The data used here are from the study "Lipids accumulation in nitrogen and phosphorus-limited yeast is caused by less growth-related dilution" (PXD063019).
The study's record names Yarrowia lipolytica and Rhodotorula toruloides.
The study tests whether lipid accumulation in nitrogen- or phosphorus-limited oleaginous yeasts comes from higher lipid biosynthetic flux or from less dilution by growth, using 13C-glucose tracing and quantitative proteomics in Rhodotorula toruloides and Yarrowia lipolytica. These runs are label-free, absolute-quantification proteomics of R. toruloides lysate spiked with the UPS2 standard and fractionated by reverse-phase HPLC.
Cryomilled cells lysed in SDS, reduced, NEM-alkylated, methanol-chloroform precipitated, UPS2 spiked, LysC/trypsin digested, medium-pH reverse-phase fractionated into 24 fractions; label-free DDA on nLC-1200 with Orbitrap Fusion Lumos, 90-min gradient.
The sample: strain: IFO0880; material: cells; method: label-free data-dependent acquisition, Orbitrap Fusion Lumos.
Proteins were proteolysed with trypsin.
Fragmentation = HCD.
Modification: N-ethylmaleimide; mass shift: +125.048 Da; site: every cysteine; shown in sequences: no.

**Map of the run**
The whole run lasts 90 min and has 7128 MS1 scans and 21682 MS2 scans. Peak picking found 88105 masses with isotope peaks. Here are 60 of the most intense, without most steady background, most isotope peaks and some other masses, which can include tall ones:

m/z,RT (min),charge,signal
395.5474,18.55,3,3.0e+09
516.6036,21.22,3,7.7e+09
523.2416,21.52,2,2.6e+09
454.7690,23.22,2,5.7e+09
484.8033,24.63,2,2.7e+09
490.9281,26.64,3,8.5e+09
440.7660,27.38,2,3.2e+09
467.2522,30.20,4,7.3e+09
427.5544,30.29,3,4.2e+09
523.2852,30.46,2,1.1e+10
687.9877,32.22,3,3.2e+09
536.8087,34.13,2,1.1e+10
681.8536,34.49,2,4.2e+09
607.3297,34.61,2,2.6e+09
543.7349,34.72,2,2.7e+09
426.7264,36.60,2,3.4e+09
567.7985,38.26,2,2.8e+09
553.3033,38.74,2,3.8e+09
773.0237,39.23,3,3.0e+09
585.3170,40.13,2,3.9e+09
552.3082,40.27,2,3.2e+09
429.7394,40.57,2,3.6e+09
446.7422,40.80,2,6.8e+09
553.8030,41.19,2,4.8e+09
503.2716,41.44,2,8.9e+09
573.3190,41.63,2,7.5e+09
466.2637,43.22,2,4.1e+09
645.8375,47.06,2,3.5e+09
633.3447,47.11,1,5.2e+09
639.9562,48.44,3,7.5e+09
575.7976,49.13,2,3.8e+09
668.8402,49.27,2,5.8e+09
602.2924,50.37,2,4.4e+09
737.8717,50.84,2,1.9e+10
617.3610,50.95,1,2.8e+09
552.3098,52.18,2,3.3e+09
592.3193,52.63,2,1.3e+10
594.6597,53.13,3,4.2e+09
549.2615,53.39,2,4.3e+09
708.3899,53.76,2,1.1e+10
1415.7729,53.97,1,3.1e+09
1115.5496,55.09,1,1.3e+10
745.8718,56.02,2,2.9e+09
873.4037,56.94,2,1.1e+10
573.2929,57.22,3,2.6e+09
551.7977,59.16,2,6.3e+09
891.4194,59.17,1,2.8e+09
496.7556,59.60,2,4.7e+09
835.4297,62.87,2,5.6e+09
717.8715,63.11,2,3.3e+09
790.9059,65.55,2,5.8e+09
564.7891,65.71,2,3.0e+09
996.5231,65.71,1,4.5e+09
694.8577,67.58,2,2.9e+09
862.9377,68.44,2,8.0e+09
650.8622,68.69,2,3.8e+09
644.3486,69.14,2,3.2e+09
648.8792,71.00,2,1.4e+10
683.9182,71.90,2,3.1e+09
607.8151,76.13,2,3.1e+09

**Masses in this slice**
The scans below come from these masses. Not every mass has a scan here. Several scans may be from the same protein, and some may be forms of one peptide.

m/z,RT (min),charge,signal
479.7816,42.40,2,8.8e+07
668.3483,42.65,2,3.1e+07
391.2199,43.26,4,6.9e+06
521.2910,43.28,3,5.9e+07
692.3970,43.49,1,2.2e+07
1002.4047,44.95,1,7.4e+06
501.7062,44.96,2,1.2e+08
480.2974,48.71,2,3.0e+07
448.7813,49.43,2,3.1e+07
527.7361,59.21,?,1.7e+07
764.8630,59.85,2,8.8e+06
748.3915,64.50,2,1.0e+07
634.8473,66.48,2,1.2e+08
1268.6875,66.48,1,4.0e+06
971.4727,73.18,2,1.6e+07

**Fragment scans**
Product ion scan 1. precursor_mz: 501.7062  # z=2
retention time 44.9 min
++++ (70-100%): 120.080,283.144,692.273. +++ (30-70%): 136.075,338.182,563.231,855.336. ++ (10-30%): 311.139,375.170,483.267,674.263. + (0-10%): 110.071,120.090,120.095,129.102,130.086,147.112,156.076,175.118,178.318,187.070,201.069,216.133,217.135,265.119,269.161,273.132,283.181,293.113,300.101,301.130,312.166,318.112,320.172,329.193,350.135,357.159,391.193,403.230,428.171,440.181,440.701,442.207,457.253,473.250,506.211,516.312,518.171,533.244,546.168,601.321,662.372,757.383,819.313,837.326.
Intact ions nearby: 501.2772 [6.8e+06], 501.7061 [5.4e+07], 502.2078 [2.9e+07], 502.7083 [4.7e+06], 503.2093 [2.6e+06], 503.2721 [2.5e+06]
Peak annotations: imm. F (120.08) | y1-H2O (129.10) | y1-NH3 (130.09) | imm. Y (136.08) | y1 (147.11) | internal-EG (187.07) | internal-YE-CO (265.12) | a2 (283.14) | internal-YE (293.11) | internal-EGM-H2O (300.10) | b2 (311.14) | internal-EGM (318.11) | internal-YEG (350.14) | y2-H2O (357.16) | y2 (375.17) | y6++ (428.17) | b3 (440.18) | y3 (506.21) | internal-EGMC (546.17) | y4 (563.23) | y5-H2O (674.26) | y5 (692.27) | y6-H2O (837.33) | y6 (855.34)
Possible identities:
  FYEGMCK (prob. 0.99)
From: FGENESH: predicted gene_2.115 protein (FGENESH: predicted gene_2.115, A0A0K3C992)

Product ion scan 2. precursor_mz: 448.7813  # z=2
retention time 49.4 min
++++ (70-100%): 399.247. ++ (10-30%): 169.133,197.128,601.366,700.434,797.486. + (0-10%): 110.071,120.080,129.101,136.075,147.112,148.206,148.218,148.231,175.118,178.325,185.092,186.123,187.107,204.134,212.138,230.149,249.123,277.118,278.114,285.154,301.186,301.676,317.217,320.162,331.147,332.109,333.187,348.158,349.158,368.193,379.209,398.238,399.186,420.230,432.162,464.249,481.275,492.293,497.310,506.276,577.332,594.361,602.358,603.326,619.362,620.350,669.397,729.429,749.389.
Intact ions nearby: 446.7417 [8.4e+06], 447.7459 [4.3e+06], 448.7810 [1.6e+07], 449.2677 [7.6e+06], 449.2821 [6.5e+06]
Peak annotations: y1-H2O (129.10) | y1 (147.11) | a2 (169.13) | y2-H2O (186.12) | y2-NH3 (187.11) | b2 (197.13) | y2 (204.13) | internal-GNL (285.15) | y6++ (301.19) | y3 (317.22) | internal-PVGN (368.19) | internal-GNLL (398.24) | y8++ (399.25) | internal-PVGNL (481.28) | internal-PVGNLL (594.36) | y6 (601.37) | y7 (700.43) | y8 (797.49)
Possible identities:
  VPVGNLLGK (prob. 0.99)
From: Acyl-CoA dehydrogenase/oxidase, N-terminal and middle domain-containing protein (AAT19DRAFT_12086, A0A2T0AF97)

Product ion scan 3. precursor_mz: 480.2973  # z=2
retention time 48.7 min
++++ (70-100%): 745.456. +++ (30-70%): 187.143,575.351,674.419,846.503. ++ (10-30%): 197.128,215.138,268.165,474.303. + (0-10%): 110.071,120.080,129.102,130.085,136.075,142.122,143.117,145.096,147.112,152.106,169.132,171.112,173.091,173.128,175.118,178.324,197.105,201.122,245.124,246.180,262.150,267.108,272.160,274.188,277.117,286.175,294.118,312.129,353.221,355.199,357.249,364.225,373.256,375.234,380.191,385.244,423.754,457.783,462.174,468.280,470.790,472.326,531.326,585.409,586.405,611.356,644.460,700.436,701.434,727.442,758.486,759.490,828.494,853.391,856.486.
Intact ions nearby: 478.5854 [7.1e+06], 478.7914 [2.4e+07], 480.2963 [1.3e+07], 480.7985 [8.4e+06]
Peak annotations: internal-AV-CO (143.12) | internal-TA-CO (145.10) | internal-AV (171.11) | internal-TA (173.09) | internal-VT-CO (173.13) | y1 (175.12) | a2 (187.14) | b2-H2O (197.13) | internal-VT (201.12) | b2 (215.14) | y2-NH3 (245.12) | y2 (262.15) | b3-H2O (268.17) | internal-TAV (272.16) | b3 (286.18) | a4 (357.25) | y7-H2O++ (364.23) | y3 (375.23) | b4 (385.24) | y8++ (423.75) | b5-H2O (468.28) | y4 (474.30) | y5 (575.35) | y6 (674.42) | y7-H2O (727.44) | y7 (745.46) | y8-H2O (828.49) | y8 (846.50)
Possible identities:
  ITAVTVLSR (prob. 0.99)
From: BY PROTMAP: gi|342320983|gb|EGU12921.1| putative Nucleoside-diphosphate-sugar epimerase [Rhodotorula glutinis ATCC 204091] (FGENESH: predicted gene_5.413, A0A0K3CEL5)

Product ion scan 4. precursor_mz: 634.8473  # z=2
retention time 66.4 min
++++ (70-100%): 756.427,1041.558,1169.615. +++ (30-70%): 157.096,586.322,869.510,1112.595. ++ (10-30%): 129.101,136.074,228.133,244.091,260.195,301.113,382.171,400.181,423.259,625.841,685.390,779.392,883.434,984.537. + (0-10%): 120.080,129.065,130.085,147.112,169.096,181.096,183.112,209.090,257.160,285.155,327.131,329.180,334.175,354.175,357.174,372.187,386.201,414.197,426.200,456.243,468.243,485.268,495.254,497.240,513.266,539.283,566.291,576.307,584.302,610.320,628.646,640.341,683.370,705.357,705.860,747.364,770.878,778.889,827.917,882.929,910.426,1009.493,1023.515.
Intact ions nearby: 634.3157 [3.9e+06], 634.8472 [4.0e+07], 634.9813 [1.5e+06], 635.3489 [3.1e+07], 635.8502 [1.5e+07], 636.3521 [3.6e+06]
Peak annotations: internal-GA (129.07) | a2 (129.10) | y1-NH3 (130.09) | imm. Y (136.07) | y1 (147.11) | b2 (157.10) | b3 (228.13) | internal-AGD (244.09) | a4 (257.16) | y2 (260.20) | b4 (285.16) | internal-GAGD (301.11) | internal-YY (327.13) | internal-AVY (334.18) | internal-AGDI (357.17) | a5 (372.19) | b5-H2O (382.17) | b5 (400.18) | y3 (423.26) | internal-VYY (426.20) | a6 (485.27) | b6-H2O (495.25) | internal-AVYY (497.24) | b6 (513.27) | internal-VYYL (539.28) | b7-H2O (566.29) | y11-H2O++ (576.31) | b7 (584.30) | y4 (586.32) | prec-H2O++ (625.84) | b8 (683.37) | y5 (685.39) | y6 (756.43) | y7 (869.51) | y8 (984.54) | b10 (1009.49) | y9 (1041.56) | y10 (1112.60) | y11 (1169.62)
Possible identities:
  VGAGDIAVYYLK (prob. 0.99)
From: RHTO0S05e03752g1_1 (RHTO0S_05e03752g, A0A061ATH2)

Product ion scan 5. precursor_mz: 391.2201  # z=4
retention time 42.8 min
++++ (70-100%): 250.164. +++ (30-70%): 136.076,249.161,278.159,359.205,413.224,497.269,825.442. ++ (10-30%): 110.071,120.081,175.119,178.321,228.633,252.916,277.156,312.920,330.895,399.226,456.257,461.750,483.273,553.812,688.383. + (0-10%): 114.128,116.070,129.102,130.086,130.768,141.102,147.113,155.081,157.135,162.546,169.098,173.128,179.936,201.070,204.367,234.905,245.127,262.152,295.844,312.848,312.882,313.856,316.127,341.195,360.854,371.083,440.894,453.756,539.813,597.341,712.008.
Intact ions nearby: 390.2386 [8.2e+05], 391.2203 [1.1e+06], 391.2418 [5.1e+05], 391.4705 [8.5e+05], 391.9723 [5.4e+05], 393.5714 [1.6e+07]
Peak annotations: imm. H (110.07) | imm. F (120.08) | a2 (173.13) | y1 (175.12) | y4++ (228.63) | y2-NH3 (245.13) | y2 (262.15) | y9+++ (341.20) | y3 (359.21) | b7++ (413.22) | y4 (456.26) | b8++ (461.75) | b9++ (497.27) | b10++ (553.81) | b6 (688.38) | b7 (825.44)
Possible identities:
  SLRPSFHPALPPSR (prob. 0.99)
From: FGENESH: predicted gene_2.115 protein (FGENESH: predicted gene_2.115, A0A0K3C992)

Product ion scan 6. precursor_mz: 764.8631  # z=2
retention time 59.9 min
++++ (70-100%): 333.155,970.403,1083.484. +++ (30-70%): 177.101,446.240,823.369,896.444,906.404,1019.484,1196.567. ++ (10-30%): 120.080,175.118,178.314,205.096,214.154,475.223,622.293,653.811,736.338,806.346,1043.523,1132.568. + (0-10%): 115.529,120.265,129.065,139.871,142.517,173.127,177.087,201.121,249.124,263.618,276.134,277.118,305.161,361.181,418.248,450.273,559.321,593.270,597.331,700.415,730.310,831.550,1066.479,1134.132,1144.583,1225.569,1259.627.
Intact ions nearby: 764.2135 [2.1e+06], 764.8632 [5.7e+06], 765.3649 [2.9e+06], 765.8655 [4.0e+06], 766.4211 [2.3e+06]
Peak annotations: imm. F (120.08) | y1 (175.12) | a2 (177.10) | b2 (205.10) | internal-FQ (276.13) | a3 (305.16) | b3 (333.16) | y3 (361.18) | b4 (446.24) | y4 (475.22) | b5 (559.32) | y5 (622.29) | y11-H2O++ (653.81) | y6 (736.34) | y7-NH3 (806.35) | y7 (823.37) | y8-CH4SO (906.40) | y8 (970.40) | y9-CH4SO (1019.48) | y9 (1083.48) | y10-CH4SO (1132.57) | y10 (1196.57) | b11 (1225.57)
Possible identities:
  GFQIIM(+15.99)SNFNGER (prob. 0.99)
From: Acyl-CoA dehydrogenase/oxidase, N-terminal and middle domain-containing protein (AAT19DRAFT_12086, A0A2T0AF97)

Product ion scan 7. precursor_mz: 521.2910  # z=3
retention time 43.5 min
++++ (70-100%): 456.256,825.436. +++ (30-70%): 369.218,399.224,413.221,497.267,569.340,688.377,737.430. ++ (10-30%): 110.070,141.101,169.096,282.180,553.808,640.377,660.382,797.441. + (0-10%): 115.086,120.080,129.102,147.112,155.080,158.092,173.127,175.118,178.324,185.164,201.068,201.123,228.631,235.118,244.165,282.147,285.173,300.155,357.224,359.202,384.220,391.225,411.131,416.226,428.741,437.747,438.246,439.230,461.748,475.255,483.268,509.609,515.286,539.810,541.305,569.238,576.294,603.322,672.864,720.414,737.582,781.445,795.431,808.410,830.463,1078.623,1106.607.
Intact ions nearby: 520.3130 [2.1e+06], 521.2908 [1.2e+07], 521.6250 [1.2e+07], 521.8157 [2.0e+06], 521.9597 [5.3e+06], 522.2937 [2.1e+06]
Same neutral mass as scan 5, in a different charge state. The peaks in common include that scan's b7++, b8++, b9++, b10++, y1, y3, y4 and y4++.
Peak annotations: imm. H (110.07) | imm. F (120.08) | internal-PA-CO (141.10) | y1-NH3 (158.09) | internal-PA (169.10) | a2 (173.13) | y1 (175.12) | b2 (201.12) | y4++ (228.63) | internal-HP (235.12) | internal-PPS (282.15) | internal-PAL (282.18) | y5++ (285.17) | b3 (357.22) | y3 (359.20) | y7++ (369.22) | b7++ (413.22) | y8-H2O++ (428.74) | y8++ (437.75) | y4-H2O (438.25) | y4-NH3 (439.23) | y4 (456.26) | b8++ (461.75) | b9++ (497.27) | prec-H2O+++ (515.29) | b5 (541.31) | b10++ (553.81) | y5 (569.34) | y11++ (603.32) | y6 (640.38) | a6 (660.38) | y12-NH3++ (672.86) | b6 (688.38) | y7 (737.43) | a7 (797.44) | b7-NH3 (808.41) | b7 (825.44) | b10 (1106.61)
Possible identities:
  SLRPSFHPALPPSR (prob. 0.99)
From: FGENESH: predicted gene_2.115 protein (FGENESH: predicted gene_2.115, A0A0K3C992)

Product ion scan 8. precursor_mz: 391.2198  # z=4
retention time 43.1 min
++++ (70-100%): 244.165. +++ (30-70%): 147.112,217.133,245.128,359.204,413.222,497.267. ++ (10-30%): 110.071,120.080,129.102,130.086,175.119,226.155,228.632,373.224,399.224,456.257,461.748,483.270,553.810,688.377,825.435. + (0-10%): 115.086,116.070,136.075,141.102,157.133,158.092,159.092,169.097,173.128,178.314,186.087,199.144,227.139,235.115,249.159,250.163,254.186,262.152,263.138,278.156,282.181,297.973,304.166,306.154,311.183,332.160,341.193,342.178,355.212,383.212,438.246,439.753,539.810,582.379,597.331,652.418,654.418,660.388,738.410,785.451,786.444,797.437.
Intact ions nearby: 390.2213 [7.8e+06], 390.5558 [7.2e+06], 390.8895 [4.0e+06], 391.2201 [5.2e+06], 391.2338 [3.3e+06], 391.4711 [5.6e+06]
The same neutral mass as scan 7, at another charge and at about the same time. The peaks in common include scan 7's b7++, b8++, b9++, b10++, y1, y3, y4 and y4++.
Peak annotations: imm. H (110.07) | imm. F (120.08) | internal-PA-CO (141.10) | y1-NH3 (158.09) | internal-PA (169.10) | a2 (173.13) | y1 (175.12) | y4++ (228.63) | y2 (262.15) | internal-PAL (282.18) | internal-HPA (306.15) | internal-PSF (332.16) | y9+++ (341.19) | y3-NH3 (342.18) | y3 (359.20) | b7++ (413.22) | y4-H2O (438.25) | y4 (456.26) | b8++ (461.75) | b9++ (497.27) | b10++ (553.81) | b6 (688.38) | a7 (797.44) | b7 (825.44)
Possible identities:
  SLRPSFHPALPPSR (prob. 0.99)
From: FGENESH: predicted gene_2.115 protein (FGENESH: predicted gene_2.115, A0A0K3C992)

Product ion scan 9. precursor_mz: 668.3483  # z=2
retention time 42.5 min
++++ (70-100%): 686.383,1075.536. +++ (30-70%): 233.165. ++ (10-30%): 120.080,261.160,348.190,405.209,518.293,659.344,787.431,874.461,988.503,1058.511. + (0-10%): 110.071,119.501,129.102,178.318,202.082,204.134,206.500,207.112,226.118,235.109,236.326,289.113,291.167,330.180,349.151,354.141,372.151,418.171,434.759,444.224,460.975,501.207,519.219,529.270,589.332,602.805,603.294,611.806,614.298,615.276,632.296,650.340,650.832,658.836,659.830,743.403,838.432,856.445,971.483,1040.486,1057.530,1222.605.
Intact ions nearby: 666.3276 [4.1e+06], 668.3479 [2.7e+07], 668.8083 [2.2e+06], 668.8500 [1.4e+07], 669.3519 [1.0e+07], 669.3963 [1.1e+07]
Peak annotations: imm. F (120.08) | y1-H2O (129.10) | internal-SN (202.08) | y2 (204.13) | internal-FS-CO (207.11) | a2 (233.17) | internal-FS (235.11) | b2 (261.16) | internal-SNS (289.11) | y3 (291.17) | b3-H2O (330.18) | b3 (348.19) | internal-FSN (349.15) | y5 (405.21) | b4-H2O (444.22) | y6 (518.29) | y12-H2O++ (529.27) | y7 (589.33) | y13-H2O++ (602.81) | y13-NH3++ (603.29) | y13++ (611.81) | prec-H2O++ (659.34) | prec-NH3++ (659.83) | y8 (686.38) | y9 (787.43) | y10-H2O (856.45) | y10 (874.46) | b10-NH3 (971.48) | b10 (988.50) | y12-H2O (1057.53) | y12-NH3 (1058.51) | y12 (1075.54) | y13 (1222.61)
Possible identities:
  IFSNSTPALGGSGK (prob. 0.99)
From: FGENESH: predicted gene_2.115 protein (FGENESH: predicted gene_2.115, A0A0K3C992)

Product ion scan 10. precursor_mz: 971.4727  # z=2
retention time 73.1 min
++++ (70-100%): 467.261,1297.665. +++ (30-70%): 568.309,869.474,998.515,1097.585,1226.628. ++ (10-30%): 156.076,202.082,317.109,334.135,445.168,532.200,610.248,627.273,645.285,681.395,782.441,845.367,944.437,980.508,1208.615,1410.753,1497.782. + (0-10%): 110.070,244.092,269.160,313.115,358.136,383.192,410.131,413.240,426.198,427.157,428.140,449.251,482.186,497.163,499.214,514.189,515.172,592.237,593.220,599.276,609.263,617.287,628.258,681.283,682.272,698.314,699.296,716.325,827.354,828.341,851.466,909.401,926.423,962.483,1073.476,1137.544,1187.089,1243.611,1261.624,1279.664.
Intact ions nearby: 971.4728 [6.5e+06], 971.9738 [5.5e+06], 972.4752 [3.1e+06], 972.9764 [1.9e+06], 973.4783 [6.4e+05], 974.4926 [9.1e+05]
Peak annotations: imm. H (110.07) | y1 (156.08) | b2 (202.08) | internal-DQ (244.09) | y2 (269.16) | b3 (317.11) | internal-NDQ (358.14) | internal-LAEV (413.24) | b4-H2O (427.16) | b4-NH3 (428.14) | b4 (445.17) | y4-H2O (449.25) | y4 (467.26) | b5-H2O (514.19) | b5-NH3 (515.17) | b5 (532.20) | y5 (568.31) | a6 (617.29) | b6-H2O (627.27) | b6-NH3 (628.26) | b6 (645.29) | y6 (681.40) | b7-H2O (698.31) | b7-NH3 (699.30) | b7 (716.33) | y7 (782.44) | b8-H2O (827.35) | b8-NH3 (828.34) | b8 (845.37) | y8-H2O (851.47) | y8 (869.47) | b9-H2O (926.42) | b9 (944.44) | y9-H2O (980.51) | y9 (998.52) | b10 (1073.48) | y10 (1097.59) | y11-H2O (1208.62) | y11 (1226.63) | y12-H2O (1279.66) | y12 (1297.67) | y13 (1410.75) | y14 (1497.78)
Possible identities:
  SNDQSLAEVESTLTPTLH (prob. 0.99)
From: Conserved oligomeric Golgi complex subunit 7 (FGENESH: predicted gene_13.88, A0A0K3CNY2)

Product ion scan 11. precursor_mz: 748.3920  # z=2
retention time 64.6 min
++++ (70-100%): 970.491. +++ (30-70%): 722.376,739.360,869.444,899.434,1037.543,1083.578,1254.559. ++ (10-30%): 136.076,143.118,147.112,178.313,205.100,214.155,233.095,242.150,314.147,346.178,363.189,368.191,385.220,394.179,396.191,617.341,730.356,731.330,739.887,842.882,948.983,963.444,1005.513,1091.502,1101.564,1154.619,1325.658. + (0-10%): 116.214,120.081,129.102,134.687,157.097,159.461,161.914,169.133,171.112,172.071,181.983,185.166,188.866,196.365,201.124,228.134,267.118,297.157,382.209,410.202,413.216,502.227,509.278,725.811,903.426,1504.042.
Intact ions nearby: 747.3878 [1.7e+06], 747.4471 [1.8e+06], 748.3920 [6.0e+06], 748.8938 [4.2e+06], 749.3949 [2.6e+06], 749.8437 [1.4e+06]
Peak annotations: imm. F (120.08) | y1-H2O (129.10) | imm. Y (136.08) | a2 (143.12) | y1 (147.11) | b2 (171.11) | internal-GN (172.07) | b3 (228.13) | internal-AGNA (314.15) | internal-TFP (346.18) | y3 (363.19) | a5 (385.22) | b5-NH3 (396.19) | b5 (413.22) | b6-NH3 (509.28) | y6 (722.38) | prec-NH3++ (739.89) | y7 (869.44) | y8 (970.49) | y9 (1083.58) | y10 (1154.62)
Possible identities:
  VAGNALTFPYVSEK (prob. 0.99)
From: Proteophosphoglycan ppg4 (AAT19DRAFT_8374, A0A2T0AH28)

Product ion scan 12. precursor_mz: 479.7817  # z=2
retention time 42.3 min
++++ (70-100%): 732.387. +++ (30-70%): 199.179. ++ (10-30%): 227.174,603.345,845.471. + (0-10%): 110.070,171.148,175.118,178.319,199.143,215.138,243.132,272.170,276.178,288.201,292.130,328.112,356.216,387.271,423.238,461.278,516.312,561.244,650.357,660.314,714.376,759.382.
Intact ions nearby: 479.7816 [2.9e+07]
Peak annotations: y1 (175.12) | a2 (199.18) | internal-LE-CO (215.14) | b2 (227.17) | internal-LE (243.13) | y2 (288.20) | b3 (356.22) | y3 (387.27) | y7++ (423.24) | y4 (516.31) | y5 (603.35) | y6-H2O (714.38) | y6 (732.39) | y7 (845.47)
Possible identities:
  LLESEVIR (prob. 0.50)
  LIESEVIR (prob. 0.50)
The I/L forms fit the peaks equally well.
From: Putative acyl-CoA dehydrogenase (FGENESH: predicted gene_3.214, A0A0K3CB97)

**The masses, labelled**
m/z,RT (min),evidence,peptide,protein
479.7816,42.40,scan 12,LLESEVIR (I or L uncertain),Putative acyl-CoA dehydrogenase (A0A0K3CB97)
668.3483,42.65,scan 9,IFSNSTPALGGSGK,FGENESH: predicted gene_2.115 protein (A0A0K3C992)
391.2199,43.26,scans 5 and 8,SLRPSFHPALPPSR,FGENESH: predicted gene_2.115 protein (A0A0K3C992)
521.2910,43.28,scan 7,SLRPSFHPALPPSR,FGENESH: predicted gene_2.115 protein (A0A0K3C992)
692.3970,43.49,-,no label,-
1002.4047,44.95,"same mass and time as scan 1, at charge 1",FYEGMCK,FGENESH: predicted gene_2.115 protein (A0A0K3C992)
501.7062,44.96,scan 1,FYEGMCK,FGENESH: predicted gene_2.115 protein (A0A0K3C992)
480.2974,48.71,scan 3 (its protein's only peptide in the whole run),ITAVTVLSR,BY PROTMAP: gi|342320983|gb|EGU12921.1| putative Nucleoside-diphosphate-sugar epimerase [Rhodotorula glutinis ATCC 204091] (A0A0K3CEL5) (rests on one peptide)
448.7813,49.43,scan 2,VPVGNLLGK,"Acyl-CoA dehydrogenase/oxidase, N-terminal and middle domain-containing protein (A0A2T0AF97)"
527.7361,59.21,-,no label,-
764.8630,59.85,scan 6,GFQIIM(+15.99)SNFNGER,"Acyl-CoA dehydrogenase/oxidase, N-terminal and middle domain-containing protein (A0A2T0AF97)"
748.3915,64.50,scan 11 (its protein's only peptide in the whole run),VAGNALTFPYVSEK,Proteophosphoglycan ppg4 (A0A2T0AH28) (rests on one peptide)
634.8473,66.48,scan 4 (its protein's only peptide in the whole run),VGAGDIAVYYLK,RHTO0S05e03752g1_1 (A0A061ATH2) (rests on one peptide)
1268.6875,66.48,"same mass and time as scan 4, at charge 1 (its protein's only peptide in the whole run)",VGAGDIAVYYLK,RHTO0S05e03752g1_1 (A0A061ATH2) (rests on one peptide)
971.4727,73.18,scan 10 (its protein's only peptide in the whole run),SNDQSLAEVESTLTPTLH,Conserved oligomeric Golgi complex subunit 7 (A0A0K3CNY2) (rests on one peptide)

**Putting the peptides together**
- Scans 1, 5, 7, 8 and 9: 3 peptides of FGENESH: predicted gene_2.115 protein (FGENESH: predicted gene_2.115, A0A0K3C992). These scans cover residues 168-181, 311-317 and 923-936 of its 1024 residues.
- Scans 2 and 6: 2 peptides of Acyl-CoA dehydrogenase/oxidase, N-terminal and middle domain-containing protein (AAT19DRAFT_12086, A0A2T0AF97). These scans cover residues 366-374 and 378-390 of its 544 residues.